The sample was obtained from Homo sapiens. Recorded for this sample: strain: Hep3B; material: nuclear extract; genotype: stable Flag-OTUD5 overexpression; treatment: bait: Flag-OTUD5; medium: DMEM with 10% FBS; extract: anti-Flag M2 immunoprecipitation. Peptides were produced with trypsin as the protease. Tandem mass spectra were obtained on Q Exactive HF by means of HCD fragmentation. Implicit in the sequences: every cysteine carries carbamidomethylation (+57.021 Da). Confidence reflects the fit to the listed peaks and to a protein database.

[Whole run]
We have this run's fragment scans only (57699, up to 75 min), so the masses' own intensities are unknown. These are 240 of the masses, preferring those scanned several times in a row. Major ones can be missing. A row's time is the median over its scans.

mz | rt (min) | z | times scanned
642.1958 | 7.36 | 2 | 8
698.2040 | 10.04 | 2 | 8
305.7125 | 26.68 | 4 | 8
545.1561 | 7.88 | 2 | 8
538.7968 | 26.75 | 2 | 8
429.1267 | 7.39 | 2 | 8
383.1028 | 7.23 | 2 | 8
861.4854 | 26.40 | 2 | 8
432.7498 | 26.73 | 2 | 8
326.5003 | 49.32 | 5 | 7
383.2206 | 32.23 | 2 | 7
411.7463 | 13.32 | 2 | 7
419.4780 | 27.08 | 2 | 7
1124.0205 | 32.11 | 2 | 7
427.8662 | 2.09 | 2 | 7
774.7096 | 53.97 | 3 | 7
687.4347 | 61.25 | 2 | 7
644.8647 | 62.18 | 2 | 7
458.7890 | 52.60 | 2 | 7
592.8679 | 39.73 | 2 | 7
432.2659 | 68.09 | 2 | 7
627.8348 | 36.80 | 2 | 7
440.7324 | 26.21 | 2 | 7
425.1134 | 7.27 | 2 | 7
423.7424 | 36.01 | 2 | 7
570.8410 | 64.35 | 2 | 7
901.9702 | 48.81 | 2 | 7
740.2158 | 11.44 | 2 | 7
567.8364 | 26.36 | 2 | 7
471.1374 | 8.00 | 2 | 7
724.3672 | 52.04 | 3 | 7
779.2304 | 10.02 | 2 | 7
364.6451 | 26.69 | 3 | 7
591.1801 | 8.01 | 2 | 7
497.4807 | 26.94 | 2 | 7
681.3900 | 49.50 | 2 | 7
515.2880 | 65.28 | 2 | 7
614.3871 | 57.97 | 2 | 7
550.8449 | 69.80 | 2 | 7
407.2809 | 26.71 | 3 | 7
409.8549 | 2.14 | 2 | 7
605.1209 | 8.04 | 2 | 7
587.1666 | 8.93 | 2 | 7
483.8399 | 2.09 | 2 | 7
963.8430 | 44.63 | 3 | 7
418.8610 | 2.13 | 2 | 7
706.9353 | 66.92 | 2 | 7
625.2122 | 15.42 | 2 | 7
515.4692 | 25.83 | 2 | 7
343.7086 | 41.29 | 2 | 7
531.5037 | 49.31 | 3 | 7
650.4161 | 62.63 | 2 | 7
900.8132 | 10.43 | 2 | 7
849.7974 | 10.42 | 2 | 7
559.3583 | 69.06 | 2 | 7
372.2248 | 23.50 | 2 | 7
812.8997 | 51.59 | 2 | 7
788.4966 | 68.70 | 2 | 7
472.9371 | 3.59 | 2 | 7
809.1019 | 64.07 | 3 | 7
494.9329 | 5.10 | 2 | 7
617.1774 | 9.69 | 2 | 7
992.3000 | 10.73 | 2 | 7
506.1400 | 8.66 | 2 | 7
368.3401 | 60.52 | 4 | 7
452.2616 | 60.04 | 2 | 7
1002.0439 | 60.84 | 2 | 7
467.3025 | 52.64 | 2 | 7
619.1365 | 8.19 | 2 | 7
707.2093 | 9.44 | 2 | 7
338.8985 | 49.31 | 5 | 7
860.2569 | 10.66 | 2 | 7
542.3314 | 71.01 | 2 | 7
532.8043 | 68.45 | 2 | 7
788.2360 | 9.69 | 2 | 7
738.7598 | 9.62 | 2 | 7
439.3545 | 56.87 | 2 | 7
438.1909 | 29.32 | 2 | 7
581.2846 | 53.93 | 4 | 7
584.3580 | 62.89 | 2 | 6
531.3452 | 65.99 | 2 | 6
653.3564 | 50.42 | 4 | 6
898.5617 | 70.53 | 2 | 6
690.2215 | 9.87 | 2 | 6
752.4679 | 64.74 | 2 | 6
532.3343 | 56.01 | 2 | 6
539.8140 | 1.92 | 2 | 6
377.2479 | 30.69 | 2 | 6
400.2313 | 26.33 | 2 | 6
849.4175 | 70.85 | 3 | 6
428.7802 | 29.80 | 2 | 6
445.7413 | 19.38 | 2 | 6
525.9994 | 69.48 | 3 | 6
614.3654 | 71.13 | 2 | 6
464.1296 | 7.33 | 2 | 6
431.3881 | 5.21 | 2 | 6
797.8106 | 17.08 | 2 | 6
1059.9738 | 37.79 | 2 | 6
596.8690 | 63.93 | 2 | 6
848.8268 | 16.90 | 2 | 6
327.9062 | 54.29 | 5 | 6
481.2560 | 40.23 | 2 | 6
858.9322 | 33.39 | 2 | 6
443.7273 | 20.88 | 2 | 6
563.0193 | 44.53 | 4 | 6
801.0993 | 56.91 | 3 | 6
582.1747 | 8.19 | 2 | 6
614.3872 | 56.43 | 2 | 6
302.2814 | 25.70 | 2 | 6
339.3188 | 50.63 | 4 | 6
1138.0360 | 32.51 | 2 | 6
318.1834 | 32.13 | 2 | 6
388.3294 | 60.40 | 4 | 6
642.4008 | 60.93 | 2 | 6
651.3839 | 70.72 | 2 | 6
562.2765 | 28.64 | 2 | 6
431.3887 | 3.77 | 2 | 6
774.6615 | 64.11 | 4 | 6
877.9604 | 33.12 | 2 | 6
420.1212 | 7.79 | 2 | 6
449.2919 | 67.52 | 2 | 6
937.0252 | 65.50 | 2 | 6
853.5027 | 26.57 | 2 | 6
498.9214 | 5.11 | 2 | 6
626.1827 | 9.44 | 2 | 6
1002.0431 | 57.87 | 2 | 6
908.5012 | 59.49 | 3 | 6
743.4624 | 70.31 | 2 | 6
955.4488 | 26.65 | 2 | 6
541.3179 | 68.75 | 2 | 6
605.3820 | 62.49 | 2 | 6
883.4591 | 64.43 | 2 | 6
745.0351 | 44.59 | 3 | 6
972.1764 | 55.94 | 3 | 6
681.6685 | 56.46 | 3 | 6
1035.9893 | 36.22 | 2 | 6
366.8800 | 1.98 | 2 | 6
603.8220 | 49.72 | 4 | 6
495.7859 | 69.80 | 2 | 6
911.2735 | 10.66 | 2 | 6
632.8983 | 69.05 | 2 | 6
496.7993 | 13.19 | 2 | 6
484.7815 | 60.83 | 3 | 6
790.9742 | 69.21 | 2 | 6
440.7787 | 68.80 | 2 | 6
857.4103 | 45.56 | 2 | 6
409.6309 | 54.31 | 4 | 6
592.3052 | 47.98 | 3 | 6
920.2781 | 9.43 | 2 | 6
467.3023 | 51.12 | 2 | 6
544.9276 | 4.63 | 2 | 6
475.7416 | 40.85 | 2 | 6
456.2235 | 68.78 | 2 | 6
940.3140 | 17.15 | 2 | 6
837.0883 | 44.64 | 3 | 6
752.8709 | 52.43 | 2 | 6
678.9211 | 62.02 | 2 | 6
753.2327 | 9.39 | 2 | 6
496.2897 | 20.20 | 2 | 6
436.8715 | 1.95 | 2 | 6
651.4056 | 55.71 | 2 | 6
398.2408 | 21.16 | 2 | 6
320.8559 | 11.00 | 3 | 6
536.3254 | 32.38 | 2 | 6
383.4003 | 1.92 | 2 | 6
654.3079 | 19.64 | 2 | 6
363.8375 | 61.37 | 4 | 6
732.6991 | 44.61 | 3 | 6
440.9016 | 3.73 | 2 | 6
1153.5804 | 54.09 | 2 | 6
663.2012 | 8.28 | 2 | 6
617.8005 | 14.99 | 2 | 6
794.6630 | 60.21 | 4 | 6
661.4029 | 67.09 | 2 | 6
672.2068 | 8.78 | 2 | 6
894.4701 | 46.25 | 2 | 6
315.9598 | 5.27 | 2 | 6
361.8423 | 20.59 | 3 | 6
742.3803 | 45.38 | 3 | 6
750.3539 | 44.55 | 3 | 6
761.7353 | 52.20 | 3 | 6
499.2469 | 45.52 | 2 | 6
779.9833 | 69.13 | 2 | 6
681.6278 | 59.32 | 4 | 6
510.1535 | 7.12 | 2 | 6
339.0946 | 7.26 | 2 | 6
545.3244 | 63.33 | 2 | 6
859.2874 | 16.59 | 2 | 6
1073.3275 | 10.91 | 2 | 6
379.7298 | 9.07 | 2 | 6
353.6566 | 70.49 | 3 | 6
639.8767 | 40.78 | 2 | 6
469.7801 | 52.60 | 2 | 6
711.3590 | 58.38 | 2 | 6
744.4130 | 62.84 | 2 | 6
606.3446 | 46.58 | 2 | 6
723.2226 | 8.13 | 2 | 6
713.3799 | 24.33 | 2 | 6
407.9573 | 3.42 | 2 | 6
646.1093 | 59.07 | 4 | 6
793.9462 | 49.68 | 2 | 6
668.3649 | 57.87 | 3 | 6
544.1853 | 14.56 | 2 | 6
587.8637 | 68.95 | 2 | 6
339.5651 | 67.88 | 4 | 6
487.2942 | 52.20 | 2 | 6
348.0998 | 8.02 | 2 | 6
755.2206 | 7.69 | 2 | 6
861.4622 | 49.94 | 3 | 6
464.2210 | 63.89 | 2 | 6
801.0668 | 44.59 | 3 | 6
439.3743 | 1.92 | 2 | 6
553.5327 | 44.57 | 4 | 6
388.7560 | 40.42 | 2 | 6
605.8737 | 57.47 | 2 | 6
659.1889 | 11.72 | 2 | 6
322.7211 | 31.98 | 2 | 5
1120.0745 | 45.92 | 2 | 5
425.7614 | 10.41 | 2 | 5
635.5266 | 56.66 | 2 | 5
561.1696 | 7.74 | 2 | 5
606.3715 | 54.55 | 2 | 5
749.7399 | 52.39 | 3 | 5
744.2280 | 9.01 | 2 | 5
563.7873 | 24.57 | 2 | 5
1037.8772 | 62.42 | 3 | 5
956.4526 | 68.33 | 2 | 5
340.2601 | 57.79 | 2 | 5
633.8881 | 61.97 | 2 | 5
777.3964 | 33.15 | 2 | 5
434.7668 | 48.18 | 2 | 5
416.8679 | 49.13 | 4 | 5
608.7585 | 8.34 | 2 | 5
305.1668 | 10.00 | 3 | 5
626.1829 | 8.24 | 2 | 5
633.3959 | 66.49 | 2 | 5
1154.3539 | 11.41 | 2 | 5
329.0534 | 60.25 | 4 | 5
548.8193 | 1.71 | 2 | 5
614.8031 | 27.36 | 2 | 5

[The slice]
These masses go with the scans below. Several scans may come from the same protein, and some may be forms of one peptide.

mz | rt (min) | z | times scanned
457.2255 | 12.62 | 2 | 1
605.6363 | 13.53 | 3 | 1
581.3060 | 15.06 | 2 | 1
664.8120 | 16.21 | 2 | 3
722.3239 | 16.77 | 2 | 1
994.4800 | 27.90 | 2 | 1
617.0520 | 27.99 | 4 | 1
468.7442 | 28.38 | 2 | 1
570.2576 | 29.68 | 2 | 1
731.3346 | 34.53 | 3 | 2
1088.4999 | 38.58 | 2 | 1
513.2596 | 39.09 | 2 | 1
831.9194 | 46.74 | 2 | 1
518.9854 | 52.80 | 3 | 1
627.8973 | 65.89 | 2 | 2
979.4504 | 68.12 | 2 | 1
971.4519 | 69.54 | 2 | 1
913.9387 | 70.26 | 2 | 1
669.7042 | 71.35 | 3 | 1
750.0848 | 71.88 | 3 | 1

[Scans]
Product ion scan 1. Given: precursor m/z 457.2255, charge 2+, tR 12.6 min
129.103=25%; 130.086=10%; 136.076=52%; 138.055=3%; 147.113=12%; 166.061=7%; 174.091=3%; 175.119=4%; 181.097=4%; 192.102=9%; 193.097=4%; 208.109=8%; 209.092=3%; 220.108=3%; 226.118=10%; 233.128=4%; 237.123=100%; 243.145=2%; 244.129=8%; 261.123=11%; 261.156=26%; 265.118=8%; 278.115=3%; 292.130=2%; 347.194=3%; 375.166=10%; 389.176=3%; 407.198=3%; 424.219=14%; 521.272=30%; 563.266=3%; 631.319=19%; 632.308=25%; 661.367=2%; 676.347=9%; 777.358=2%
Putative peptide: TYQPYNK, probability 0.99
Source protein: Enhancer of rudimentary homolog (ERH, P84090)
Ion assignments:
129.103 y1-H2O
130.086 y1-NH3
136.076 Imm-Y
147.113 y1
226.118 internal QP
233.128 internal PY-CO
237.123 a2
243.145 y2-H2O
244.129 y2-NH3
261.123 internal PY
261.156 y2
265.118 b2
278.115 internal YN
292.130 internal YQ
375.166 b3-H2O
424.219 y3
521.272 y4
632.308 y5-NH3

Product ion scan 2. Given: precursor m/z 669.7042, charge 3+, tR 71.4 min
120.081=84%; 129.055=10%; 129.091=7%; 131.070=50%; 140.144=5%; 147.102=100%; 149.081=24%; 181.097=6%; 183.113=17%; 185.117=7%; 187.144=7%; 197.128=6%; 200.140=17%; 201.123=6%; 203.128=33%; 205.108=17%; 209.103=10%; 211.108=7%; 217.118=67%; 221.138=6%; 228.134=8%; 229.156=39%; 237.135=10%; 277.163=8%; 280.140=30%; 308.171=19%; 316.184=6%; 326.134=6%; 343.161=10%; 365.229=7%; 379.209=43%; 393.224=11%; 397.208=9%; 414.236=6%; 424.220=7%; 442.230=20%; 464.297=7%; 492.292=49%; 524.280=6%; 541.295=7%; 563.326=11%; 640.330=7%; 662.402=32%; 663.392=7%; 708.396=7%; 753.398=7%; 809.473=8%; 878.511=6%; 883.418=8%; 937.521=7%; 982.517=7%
Putative peptide: QVDVPTLTGAFGILAAHVPT, probability 0.99
Source protein: ATP synthase F(1) complex subunit delta, mitochondrial (ATP5F1D, P30049)
Ion assignments:
120.081 Imm-F
200.140 a2
211.108 b2-NH3
217.118 y2
228.134 b2
280.140 internal AAH
308.171 internal AHV
316.184 y3
326.134 b3-NH3
343.161 b3
379.209 internal AAHV
393.224 internal LAAH
414.236 a4
424.220 b4-H2O
442.230 b4
524.280 y5
541.295 internal PTLTGA
640.330 b6
708.396 y7
878.511 y9
982.517 b10

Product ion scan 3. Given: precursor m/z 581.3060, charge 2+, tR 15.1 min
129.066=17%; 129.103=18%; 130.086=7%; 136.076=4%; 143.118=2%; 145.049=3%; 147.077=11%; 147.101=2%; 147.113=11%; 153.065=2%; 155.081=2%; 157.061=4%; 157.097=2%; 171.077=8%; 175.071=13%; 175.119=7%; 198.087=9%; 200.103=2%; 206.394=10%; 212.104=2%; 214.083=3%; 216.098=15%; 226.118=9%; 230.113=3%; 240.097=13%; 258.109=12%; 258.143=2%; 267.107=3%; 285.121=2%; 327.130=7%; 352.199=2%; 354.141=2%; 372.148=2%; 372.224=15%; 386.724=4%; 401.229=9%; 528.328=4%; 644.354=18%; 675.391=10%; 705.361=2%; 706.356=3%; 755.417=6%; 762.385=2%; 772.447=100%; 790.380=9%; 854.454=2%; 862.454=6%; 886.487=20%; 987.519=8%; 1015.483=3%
Putative peptide: SSTNPFRPQK, probability 0.99
Source protein: Guanine nucleotide-binding protein G(I)/G(S)/G(O) subunit gamma-5 (GNG5, P63218) (or a close relative)
Ion assignments:
129.103 y1-H2O
130.086 y1-NH3
147.077 a2
147.113 y1
157.061 b2-H2O
175.071 b2
198.087 internal TN-H2O
212.104 internal NP
216.098 internal TN
226.118 internal PQ
258.109 b3-H2O
258.143 y2-NH3
372.148 b4-H2O
372.224 y3
386.724 y6++
401.229 internal PFR
528.328 y4
675.391 y5
755.417 y6-NH3
762.385 a7
772.447 y6
790.380 b7
886.487 y7
987.519 y8
1015.483 b9

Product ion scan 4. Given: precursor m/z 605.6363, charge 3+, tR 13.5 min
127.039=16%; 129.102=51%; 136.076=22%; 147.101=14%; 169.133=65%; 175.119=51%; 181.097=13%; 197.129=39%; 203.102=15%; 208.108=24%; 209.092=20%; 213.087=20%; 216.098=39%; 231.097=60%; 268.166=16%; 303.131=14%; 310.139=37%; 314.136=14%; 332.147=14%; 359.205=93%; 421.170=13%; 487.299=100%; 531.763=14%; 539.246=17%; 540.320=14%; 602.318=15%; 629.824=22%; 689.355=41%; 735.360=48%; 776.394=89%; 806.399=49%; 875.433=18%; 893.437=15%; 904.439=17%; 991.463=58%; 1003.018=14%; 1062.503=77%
Putative peptide: QPTETPVASQSSDKPSR, probability 0.99
Source protein: Cell division cycle-associated protein 3 (CDCA3, Q99618)
Ion assignments:
169.133 internal PV-CO
175.119 y1
197.129 internal PV
203.102 internal TE-CO
208.108 b2-H2O
209.092 b2-NH3
213.087 internal TE-H2O
216.098 internal SQ
231.097 internal TE
268.166 internal PVA
303.131 internal SQS
310.139 b3-NH3
314.136 internal TET-H2O
332.147 internal TET
359.205 y3
487.299 y4
531.763 y10++
539.246 b5-H2O
602.318 y5
629.824 y12++
689.355 y6
735.360 b7-H2O
776.394 y7
806.399 b8-H2O
893.437 b9-H2O
904.439 y8
991.463 y9
1062.503 y10

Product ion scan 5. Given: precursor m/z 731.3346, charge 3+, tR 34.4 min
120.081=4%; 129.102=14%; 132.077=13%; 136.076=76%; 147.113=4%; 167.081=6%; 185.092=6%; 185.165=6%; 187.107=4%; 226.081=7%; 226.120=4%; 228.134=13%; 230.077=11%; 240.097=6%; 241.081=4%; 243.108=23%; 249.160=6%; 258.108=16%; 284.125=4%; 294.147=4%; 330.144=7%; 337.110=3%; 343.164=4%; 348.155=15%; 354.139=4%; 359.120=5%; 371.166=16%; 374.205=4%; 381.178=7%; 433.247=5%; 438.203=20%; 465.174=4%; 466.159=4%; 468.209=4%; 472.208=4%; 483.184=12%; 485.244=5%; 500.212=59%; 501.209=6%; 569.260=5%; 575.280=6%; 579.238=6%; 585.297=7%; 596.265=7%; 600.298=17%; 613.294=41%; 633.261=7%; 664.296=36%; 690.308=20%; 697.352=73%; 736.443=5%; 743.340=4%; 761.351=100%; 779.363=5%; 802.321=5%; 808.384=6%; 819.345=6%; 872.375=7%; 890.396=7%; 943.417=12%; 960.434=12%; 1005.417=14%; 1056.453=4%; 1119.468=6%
Putative peptide: NQQEIPSYLNDEPPEGSM[Oxidation]K, probability 0.99
Source protein: Transmembrane protein 263 (TMEM263, Q8WUH6)
Ion assignments:
129.102 y1-H2O
136.076 Imm-Y
147.113 y1
167.081 internal PS-H2O
185.092 internal PS
226.081 b2-NH3
228.134 internal LN
230.077 internal ND
240.097 internal QE-H2O
243.108 b2
258.108 internal QE
284.125 y5++
294.147 y2
330.144 internal PSY-H2O
343.164 internal LND
348.155 internal PSY
354.139 b3-NH3
359.120 internal NDE
371.166 b3
374.205 y4-CH4SO
381.178 y3
438.203 y4
468.209 internal PPEGS
483.184 b4-NH3
500.212 b4
575.280 internal PSYLN
585.297 a5
596.265 b5-NH3
600.298 y6-CH4SO
613.294 b5
664.296 y6
690.308 internal PSYLND
697.352 y7-CH4SO
743.340 y7-H2O
761.351 y7
779.363 b7-H2O
872.375 y8-H2O
890.396 y8
943.417 b8-NH3
960.434 b8
1005.417 y9
1119.468 y10

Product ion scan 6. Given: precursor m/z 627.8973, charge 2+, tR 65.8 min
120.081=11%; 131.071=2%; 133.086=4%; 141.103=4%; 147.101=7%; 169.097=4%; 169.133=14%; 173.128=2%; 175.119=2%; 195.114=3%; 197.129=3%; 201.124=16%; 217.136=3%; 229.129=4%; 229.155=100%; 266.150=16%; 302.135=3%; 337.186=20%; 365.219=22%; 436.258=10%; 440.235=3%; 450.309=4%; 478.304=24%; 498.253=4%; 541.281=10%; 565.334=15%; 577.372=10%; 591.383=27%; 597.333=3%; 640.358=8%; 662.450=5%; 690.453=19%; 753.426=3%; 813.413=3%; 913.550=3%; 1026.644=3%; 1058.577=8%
Putative peptide: VPPAVIIPPAAPL, probability 0.75
Source protein: Serine/threonine-protein kinase WNK1 (WNK1, Q9H4A3), if the peptide is right
Ion assignments:
141.103 internal PA-CO
169.097 internal PA
169.133 a2
195.114 internal PP
197.129 b2
229.155 y2
266.150 internal PPA
337.186 internal PPAA
365.219 b4
478.304 internal PPAVI
565.334 y6
577.372 b6
591.383 internal PPAVII
690.453 b7
1026.644 b11

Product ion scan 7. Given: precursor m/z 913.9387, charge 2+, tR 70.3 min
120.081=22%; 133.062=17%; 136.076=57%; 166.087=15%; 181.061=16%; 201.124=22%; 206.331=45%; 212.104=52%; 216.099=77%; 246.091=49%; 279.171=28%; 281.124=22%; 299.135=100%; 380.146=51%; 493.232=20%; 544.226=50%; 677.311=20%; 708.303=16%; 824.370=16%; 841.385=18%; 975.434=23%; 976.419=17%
Putative peptide: MNPNSPSITYDISQLF, probability 0.90
Source protein: Enhancer of rudimentary homolog (ERH, P84090)
Ion assignments:
120.081 Imm-F
136.076 Imm-Y
166.087 y1
246.091 b2
279.171 y2
281.124 internal PNS-H2O
299.135 internal PNS
380.146 internal TYD
493.232 internal ITYD
677.311 internal PSITYD
824.370 b8-NH3
841.385 b8

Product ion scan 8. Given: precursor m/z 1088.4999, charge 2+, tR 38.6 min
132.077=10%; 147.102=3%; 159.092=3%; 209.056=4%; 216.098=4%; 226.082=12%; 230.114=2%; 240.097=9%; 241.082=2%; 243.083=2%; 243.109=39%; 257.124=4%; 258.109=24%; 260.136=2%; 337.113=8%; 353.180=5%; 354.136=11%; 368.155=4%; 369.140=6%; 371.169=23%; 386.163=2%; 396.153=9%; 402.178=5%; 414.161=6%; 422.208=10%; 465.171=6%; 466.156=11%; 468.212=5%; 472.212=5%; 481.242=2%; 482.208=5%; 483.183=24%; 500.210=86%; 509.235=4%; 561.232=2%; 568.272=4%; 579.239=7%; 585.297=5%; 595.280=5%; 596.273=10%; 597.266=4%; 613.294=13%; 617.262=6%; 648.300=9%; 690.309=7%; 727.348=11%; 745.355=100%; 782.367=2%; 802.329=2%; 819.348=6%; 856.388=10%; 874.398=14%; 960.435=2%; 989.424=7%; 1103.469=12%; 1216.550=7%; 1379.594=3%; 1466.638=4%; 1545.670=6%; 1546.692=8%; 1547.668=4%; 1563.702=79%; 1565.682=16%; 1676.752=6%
Relative to scan 5, this peptide measures about 16.00 Da lighter. The peaks in common include that scan's b2, b3, b4, b5 and b8. Moved by the same mass: scan 5's y4 to 422.208, y6 to 648.300, y7 to 745.355, y8 to 874.398, y9 to 989.424.
Putative peptide: NQQEIPSYLNDEPPEGSMK, probability 0.99
Source protein: Transmembrane protein 263 (TMEM263, Q8WUH6)
Ion assignments:
226.082 b2-NH3
230.114 internal QE-CO
240.097 internal QE-H2O
243.109 b2
257.124 internal QQ
258.109 internal QE
354.136 b3-NH3
371.169 b3
422.208 y4
468.212 internal PPEGS
472.212 a4
483.183 b4-NH3
500.210 b4
585.297 a5
595.280 b5-H2O
596.273 b5-NH3
613.294 b5
648.300 y6
690.309 y12++
727.348 y7-H2O
745.355 y7
856.388 y8-H2O
874.398 y8
960.435 b8
989.424 y9
1103.469 y10
1216.550 y11
1466.638 y13
1545.670 y14-H2O
1546.692 y14-NH3
1563.702 y14

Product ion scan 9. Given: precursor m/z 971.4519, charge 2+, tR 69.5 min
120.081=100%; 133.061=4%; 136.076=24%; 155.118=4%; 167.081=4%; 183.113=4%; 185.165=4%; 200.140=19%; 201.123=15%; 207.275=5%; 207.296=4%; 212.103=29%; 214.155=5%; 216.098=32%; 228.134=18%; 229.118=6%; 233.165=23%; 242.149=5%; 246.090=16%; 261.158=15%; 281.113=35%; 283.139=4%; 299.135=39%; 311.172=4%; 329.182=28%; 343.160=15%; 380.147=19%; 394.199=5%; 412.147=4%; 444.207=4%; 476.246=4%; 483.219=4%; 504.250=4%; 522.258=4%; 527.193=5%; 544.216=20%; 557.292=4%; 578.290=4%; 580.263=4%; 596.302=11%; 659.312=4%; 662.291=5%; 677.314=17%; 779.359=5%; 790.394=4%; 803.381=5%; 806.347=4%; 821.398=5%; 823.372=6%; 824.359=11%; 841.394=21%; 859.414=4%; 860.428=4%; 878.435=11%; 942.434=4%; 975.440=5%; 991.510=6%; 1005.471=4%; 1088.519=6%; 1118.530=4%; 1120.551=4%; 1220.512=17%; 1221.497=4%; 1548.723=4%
Relative to scan 7, the neutral mass is about 115.03 Da heavier. The peaks in common include that scan's b2 and b8. Moved by the same mass: that scan's y1 to 281.113 (y2 here), y2 to 394.199 (y3 here).
Putative peptide: MNPNSPSITYDISQLFD, probability 0.99
Source protein: Enhancer of rudimentary homolog (ERH, P84090)
Ion assignments:
120.081 Imm-F
136.076 Imm-Y
246.090 b2
281.113 y2
299.135 internal PNS
311.172 internal ISQ-H2O
329.182 internal ISQ
380.147 internal TYD
394.199 y3
444.207 internal DISQ
476.246 internal SQLF
483.219 internal PNSPS
504.250 y4-H2O
522.258 y4
527.193 b5-NH3
544.216 b5
596.302 internal PNSPSI
677.314 internal PSITYD
823.372 b8-H2O
824.359 b8-NH3
841.394 b8
942.434 b9
1220.512 b11
1548.723 b14

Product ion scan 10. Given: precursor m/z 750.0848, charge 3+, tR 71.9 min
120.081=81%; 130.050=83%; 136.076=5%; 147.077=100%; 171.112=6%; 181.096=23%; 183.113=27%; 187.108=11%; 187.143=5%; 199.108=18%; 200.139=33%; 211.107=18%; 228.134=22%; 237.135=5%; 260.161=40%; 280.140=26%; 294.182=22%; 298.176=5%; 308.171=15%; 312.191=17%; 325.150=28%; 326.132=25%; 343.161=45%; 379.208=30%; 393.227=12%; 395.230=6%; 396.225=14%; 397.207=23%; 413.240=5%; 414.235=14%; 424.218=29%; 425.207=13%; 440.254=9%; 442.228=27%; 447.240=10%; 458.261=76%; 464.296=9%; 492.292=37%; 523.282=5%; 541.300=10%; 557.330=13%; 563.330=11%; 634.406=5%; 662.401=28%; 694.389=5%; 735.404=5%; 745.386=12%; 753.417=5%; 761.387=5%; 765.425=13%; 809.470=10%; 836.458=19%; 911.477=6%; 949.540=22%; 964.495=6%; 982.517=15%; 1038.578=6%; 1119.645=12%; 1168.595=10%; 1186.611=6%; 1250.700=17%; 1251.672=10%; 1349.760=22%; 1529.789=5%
Against scan 2, this peptide measures about 241.14 Da heavier. The peaks in common include that scan's b2, b3, b4 and b10. Moved by the same mass: that scan's y2 to 458.261 (y4 here), y3 to 557.330 (y5 here), y5 to 765.425 (y7 here), y7 to 949.540 (y9 here), y9 to 1119.645 (y11 here).
Putative peptide: QVDVPTLTGAFGILAAHVPTLQ, probability 0.99
Source protein: ATP synthase F(1) complex subunit delta, mitochondrial (ATP5F1D, P30049)
Ion assignments:
120.081 Imm-F
130.050 y1-NH3
147.077 y1
171.112 internal GI
181.096 internal PT-H2O
199.108 internal PT
200.139 a2
211.107 b2-NH3
228.134 b2
237.135 internal HV
260.161 y2
280.140 internal AAH
294.182 internal PTL-H2O
298.176 internal VPT
308.171 internal AHV
312.191 internal PTL
325.150 b3-H2O
326.132 b3-NH3
343.161 b3
379.208 internal AAHV
393.227 internal LAAH
413.240 internal PTLT
414.235 a4
424.218 b4-H2O
425.207 b4-NH3
440.254 y4-H2O
442.228 b4
458.261 y4
541.300 internal PTLTGA
557.330 y5
694.389 y6
735.404 b7-H2O
753.417 b7
765.425 y7
836.458 y8
911.477 b9
949.540 y9
982.517 b10
1119.645 y11
1168.595 b12-H2O
1186.611 b12

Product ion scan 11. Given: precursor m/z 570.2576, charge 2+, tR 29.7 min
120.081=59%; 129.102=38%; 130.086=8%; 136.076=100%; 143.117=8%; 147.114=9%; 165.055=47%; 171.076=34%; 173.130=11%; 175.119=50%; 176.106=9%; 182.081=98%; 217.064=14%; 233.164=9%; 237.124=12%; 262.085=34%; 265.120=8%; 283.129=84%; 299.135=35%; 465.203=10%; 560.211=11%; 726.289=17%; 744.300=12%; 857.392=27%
Putative peptide: M[Oxidation]NPNSPSITY, probability 0.99
Source protein: Enhancer of rudimentary homolog (ERH, P84090)
Ion assignments:
136.076 Imm-Y
182.081 y1
262.085 b2
265.120 y2-H2O
283.129 y2
299.135 internal PNS
560.211 b5
726.289 b7-H2O
744.300 b7
857.392 b8

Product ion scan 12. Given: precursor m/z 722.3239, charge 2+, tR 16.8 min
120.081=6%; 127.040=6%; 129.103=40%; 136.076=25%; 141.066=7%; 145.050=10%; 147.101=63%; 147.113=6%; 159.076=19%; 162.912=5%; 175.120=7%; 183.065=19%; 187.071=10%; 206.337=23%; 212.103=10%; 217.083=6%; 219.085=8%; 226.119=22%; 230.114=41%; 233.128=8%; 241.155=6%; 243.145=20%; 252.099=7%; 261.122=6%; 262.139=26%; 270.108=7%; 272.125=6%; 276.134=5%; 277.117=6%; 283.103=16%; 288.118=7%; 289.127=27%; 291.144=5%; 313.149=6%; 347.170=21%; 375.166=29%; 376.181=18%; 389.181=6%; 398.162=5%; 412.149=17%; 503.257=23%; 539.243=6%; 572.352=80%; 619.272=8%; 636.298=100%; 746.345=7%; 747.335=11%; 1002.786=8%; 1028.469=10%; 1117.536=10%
Putative peptide: ADTQTYQPYNKD, probability 0.99
Source protein: Enhancer of rudimentary homolog (ERH, P84090)
Ion assignments:
136.076 Imm-Y
159.076 a2
187.071 b2
262.139 y2
270.108 b3-H2O
288.118 b3
375.166 internal PYN
376.181 y3
389.181 internal YQP
398.162 b4-H2O
503.257 internal PYNK
539.243 y4
619.272 y5-NH3
636.298 y5
746.345 y6-H2O
747.335 y6-NH3
1028.469 y8

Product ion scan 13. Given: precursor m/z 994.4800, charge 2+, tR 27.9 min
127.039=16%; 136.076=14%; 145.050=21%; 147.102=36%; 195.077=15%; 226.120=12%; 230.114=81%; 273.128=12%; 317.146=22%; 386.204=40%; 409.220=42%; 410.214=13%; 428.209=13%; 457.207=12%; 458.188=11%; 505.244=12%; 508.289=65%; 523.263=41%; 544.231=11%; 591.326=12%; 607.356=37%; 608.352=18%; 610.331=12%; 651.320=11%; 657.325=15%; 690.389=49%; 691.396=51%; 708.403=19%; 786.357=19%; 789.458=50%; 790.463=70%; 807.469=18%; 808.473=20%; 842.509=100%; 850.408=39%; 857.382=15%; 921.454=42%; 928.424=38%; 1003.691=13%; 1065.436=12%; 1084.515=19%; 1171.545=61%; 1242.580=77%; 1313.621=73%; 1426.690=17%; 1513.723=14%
Putative peptide: TQSSASLAASYAAQQHPQAA, probability 0.99
Source protein: RNA-binding protein 14 (RBM14, Q96PK6)
Ion assignments:
136.076 Imm-Y
226.120 internal PQ
230.114 b2
317.146 b3
386.204 y4
457.207 b5-H2O
458.188 b5-NH3
523.263 y5
544.231 b6-H2O
651.320 y6
657.325 y13++
850.408 y8
921.454 y9
1084.515 y10
1171.545 y11
1242.580 y12
1313.621 y13
1426.690 y14
1513.723 y15

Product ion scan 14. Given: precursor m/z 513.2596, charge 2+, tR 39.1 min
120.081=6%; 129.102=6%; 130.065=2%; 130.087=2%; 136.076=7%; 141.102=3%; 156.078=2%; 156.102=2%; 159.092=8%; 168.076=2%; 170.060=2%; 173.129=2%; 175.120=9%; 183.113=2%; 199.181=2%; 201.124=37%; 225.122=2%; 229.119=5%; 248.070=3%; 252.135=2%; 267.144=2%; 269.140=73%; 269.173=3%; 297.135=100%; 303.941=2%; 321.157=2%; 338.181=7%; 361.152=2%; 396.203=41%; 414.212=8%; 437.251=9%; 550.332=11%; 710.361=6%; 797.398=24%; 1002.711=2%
Putative peptide: DLSCLVYR, probability 0.99
Source protein: Enhancer of rudimentary homolog (ERH, P84090)
Ion assignments:
136.076 Imm-Y
175.120 y1
201.124 a2
229.119 b2
321.157 y2-NH3
338.181 y2
361.152 internal LSC
437.251 y3
550.332 y4
710.361 y5
797.398 y6

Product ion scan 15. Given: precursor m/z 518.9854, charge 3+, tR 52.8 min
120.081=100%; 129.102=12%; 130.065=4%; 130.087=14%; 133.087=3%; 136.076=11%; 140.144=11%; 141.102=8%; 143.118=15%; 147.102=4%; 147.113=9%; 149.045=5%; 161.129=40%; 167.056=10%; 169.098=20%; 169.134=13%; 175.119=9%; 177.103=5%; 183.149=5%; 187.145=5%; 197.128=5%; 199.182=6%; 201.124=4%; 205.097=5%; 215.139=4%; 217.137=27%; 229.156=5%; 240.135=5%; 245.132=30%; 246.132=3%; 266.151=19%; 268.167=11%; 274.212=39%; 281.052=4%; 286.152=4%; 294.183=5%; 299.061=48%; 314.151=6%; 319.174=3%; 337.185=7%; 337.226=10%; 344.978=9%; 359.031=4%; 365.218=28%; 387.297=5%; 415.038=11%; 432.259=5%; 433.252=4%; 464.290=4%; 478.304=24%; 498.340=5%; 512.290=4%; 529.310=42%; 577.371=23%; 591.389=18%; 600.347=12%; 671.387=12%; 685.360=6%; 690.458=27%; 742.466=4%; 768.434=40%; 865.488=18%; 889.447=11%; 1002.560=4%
Putative peptide: VPPAVIIPPAAPLSGR, probability 0.99
Source protein: Serine/threonine-protein kinase WNK1 (WNK1, Q9H4A3)
Ion assignments:
169.134 a2
175.119 y1
197.128 b2
240.135 internal PAA
266.151 internal PPA
268.167 internal PAV
294.183 b3
319.174 y3
337.185 internal PPAA
337.226 a4
365.218 b4
432.259 y4
433.252 y9++
464.290 b5
478.304 internal PPAVI
512.290 y5-NH3
529.310 y5
577.371 b6
591.389 internal PPAVII
600.347 y6
671.387 y7
690.458 b7
768.434 y8
865.488 y9

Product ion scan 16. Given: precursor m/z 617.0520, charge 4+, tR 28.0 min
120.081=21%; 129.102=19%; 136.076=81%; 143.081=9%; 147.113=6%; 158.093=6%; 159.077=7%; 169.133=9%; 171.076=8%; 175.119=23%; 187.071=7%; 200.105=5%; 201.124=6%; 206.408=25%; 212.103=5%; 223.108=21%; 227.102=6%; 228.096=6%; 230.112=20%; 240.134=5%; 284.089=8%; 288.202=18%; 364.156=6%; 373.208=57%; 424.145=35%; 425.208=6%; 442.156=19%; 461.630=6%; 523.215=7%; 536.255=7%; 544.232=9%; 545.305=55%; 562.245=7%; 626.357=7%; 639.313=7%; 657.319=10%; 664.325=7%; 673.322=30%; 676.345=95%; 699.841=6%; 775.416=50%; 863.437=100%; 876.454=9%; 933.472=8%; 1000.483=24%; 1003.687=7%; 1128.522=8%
Against scan 13, this peptide measures about 477.23 Da heavier. Recurring here: that scan's b2. Moved by the same mass: scan 13's y4 to 863.437 (y8 here), y5 to 1000.483 (y9 here).
Putative peptide: TQSSASLAASYAAQQHPQAAASYR, probability 0.90
Source protein: RNA-binding protein 14 (RBM14, Q96PK6)
Ion assignments:
136.076 Imm-Y
158.093 y1-NH3
175.119 y1
212.103 b2-H2O
230.112 b2
425.208 y3
544.232 b6-H2O
562.245 b6
657.319 b7-H2O
664.325 y12++
699.841 y13++
863.437 y8
1000.483 y9

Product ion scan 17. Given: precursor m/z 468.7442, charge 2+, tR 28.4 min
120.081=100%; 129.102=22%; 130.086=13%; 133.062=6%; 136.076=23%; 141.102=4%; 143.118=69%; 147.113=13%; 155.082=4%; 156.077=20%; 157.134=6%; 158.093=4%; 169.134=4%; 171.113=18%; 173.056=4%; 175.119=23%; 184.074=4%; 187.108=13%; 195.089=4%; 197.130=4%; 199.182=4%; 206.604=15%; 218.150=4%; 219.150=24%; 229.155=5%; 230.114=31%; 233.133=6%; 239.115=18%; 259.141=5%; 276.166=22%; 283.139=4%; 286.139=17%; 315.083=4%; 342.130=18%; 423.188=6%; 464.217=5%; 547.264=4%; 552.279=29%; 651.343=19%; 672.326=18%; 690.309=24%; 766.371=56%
Putative peptide: AVDVFETR, probability 0.98
Source protein: Nucleoporin p58/p45 (NUP58, Q9BVL2)
Ion assignments:
120.081 Imm-F
143.118 a2
158.093 y1-NH3
171.113 b2
175.119 y1
259.141 y2-NH3
276.166 y2
286.139 b3
552.279 y4
651.343 y5
766.371 y6

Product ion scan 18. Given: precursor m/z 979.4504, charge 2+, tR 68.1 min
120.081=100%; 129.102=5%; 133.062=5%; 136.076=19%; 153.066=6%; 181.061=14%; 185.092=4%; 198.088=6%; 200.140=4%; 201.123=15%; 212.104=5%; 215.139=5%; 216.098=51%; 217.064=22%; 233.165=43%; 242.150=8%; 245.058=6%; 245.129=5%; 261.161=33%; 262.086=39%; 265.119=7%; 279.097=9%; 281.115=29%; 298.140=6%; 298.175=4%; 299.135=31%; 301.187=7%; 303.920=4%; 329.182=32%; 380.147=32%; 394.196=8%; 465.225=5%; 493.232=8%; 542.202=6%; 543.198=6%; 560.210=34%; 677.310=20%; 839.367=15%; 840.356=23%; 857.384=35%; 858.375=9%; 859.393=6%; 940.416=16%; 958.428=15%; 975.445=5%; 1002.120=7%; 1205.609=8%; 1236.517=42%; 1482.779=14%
Compared with scan 9, this peptide measures about 16.00 Da heavier. Recurring here: that scan's y2 and y3. Moved by the same mass: scan 9's b2 to 262.086, b5 to 560.210, b8 to 857.384, b9 to 958.428, b11 to 1236.517.
Putative peptide: M[Oxidation]NPNSPSITYDISQLFD, probability 0.90
Source protein: Enhancer of rudimentary homolog (ERH, P84090)
Ion assignments:
120.081 Imm-F
136.076 Imm-Y
185.092 internal SP
198.088 b2-CH4SO
201.123 internal SI
212.104 internal NP
215.139 internal IT
216.098 internal SQ
233.165 internal LF-CO
242.150 internal QL
245.058 b2-NH3
261.161 internal LF
262.086 b2
265.119 internal TY
279.097 internal YD
281.115 y2
298.175 internal PSI
299.135 internal PNS
329.182 internal ISQ
380.147 internal TYD
394.196 y3
493.232 internal ITYD
542.202 b5-H2O
560.210 b5
677.310 internal PSITYD
839.367 b8-H2O
840.356 b8-NH3
857.384 b8
940.416 b9-H2O
958.428 b9
1236.517 b11

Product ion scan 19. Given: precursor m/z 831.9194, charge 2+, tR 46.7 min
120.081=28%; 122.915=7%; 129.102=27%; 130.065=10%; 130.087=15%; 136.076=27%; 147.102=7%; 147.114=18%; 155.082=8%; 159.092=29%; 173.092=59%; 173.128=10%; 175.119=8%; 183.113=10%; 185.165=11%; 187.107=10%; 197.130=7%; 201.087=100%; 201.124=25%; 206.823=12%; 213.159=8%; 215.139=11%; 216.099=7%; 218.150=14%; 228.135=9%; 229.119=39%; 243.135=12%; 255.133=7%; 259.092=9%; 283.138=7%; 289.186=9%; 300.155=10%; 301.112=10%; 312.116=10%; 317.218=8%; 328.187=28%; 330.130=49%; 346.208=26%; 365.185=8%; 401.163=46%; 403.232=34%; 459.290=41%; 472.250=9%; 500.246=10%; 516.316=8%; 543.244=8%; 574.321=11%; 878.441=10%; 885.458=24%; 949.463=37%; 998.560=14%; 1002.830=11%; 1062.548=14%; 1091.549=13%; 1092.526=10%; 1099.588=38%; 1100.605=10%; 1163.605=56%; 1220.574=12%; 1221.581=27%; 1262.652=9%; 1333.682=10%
Putative peptide: AEEAVTLDM[Oxidation]LDLGAAK, probability 0.99
Source protein: ATP synthase F(1) complex subunit delta, mitochondrial (ATP5F1D, P30049)
Ion assignments:
129.102 y1-H2O
130.087 y1-NH3
147.114 y1
173.092 a2
197.130 internal TL-H2O
201.087 b2
201.124 y2-NH3
215.139 internal TL
218.150 y2
229.119 internal LD
259.092 internal EE
289.186 y3
300.155 internal EAV
312.116 b3-H2O
330.130 b3
346.208 y4
401.163 b4
459.290 y5
574.321 y6
949.463 y9
1062.548 y10
1163.605 y11
1262.652 y12
1333.682 y13

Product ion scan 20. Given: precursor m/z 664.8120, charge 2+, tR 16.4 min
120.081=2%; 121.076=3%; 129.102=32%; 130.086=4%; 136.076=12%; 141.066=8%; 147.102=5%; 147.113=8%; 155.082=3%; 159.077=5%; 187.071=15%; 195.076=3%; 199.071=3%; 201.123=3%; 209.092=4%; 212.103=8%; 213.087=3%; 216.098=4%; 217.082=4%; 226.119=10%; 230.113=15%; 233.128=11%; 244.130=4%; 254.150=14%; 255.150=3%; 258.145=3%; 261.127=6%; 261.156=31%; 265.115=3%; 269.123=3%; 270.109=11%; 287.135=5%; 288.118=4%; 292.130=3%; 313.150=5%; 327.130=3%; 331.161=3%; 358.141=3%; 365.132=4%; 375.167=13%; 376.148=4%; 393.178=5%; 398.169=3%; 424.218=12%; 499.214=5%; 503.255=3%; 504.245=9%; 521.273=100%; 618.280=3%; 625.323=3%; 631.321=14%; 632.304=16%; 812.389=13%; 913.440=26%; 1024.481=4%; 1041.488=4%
Compared with scan 12, this peptide measures about 115.02 Da lighter. Shared peaks include that scan's b2 and b3. Moved by the same mass: that scan's y2 to 147.113 (y1 here), y3 to 261.156 (y2 here), y4 to 424.218 (y3 here), y5 to 521.273 (y4 here), y8 to 913.440 (y7 here).
Putative peptide: ADTQTYQPYNK, probability 0.99
Source protein: Enhancer of rudimentary homolog (ERH, P84090)
Ion assignments:
129.102 y1-H2O
130.086 y1-NH3
136.076 Imm-Y
147.113 y1
159.077 a2
187.071 b2
199.071 internal DT-H2O
212.103 internal TQ-H2O
217.082 internal DT
226.119 internal QP
230.113 internal TQ
244.130 y2-NH3
261.156 y2
265.115 internal TY
270.109 b3-H2O
288.118 b3
292.130 internal YQ
313.150 internal TQT-H2O
331.161 internal TQT
375.167 internal PYN
393.178 internal QTY
398.169 b4-H2O
424.218 y3
499.214 b5-H2O
504.245 y4-NH3
521.273 y4
632.304 y5-NH3
812.389 y6
913.440 y7
1024.481 y8-NH3
1041.488 y8

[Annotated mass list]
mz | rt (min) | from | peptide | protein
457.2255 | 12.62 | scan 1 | TYQPYNK | ERH
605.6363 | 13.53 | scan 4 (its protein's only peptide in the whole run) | QPTETPVASQSSDKPSR | CDCA3 (rests on one peptide)
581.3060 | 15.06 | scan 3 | SSTNPFRPQK | GNG5 (or a close relative)
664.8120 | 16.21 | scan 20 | ADTQTYQPYNK | ERH
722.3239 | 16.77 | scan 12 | ADTQTYQPYNKD | ERH
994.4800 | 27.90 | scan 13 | TQSSASLAASYAAQQHPQAA | RBM14
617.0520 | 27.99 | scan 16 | TQSSASLAASYAAQQHPQAAASYR | RBM14
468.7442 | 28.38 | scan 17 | AVDVFETR | NUP58
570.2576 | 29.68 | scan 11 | M[Oxidation]NPNSPSITY | ERH
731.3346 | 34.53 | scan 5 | NQQEIPSYLNDEPPEGSM[Oxidation]K | TMEM263
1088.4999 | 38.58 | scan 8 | NQQEIPSYLNDEPPEGSMK | TMEM263
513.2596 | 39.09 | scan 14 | DLSCLVYR | ERH
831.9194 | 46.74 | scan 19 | AEEAVTLDM[Oxidation]LDLGAAK | ATP5F1D
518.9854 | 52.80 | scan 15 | VPPAVIIPPAAPLSGR | WNK1
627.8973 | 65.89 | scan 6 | VPPAVIIPPAAPL (uncertain) | WNK1, if the peptide is right
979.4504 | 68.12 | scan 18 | M[Oxidation]NPNSPSITYDISQLFD | ERH
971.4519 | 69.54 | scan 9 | MNPNSPSITYDISQLFD | ERH
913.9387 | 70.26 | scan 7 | MNPNSPSITYDISQLF | ERH
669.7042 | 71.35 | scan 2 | QVDVPTLTGAFGILAAHVPT | ATP5F1D
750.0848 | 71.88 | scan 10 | QVDVPTLTGAFGILAAHVPTLQ | ATP5F1D

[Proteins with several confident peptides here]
- Scans 1, 7, 9, 11, 12, 14, 18 and 20: 7 peptides of Enhancer of rudimentary homolog (ERH, P84090). These scans cover residues 43-59 and 66-85 of its 104 residues.
- Scans 2, 10 and 19: 3 peptides of ATP synthase F(1) complex subunit delta, mitochondrial (ATP5F1D, P30049). These scans cover residues 57-78 and 116-131 of its 168 residues.
- Scans 13 and 16: 2 peptides of RNA-binding protein 14 (RBM14, Q96PK6). These scans cover residues 518-541 of its 669 residues.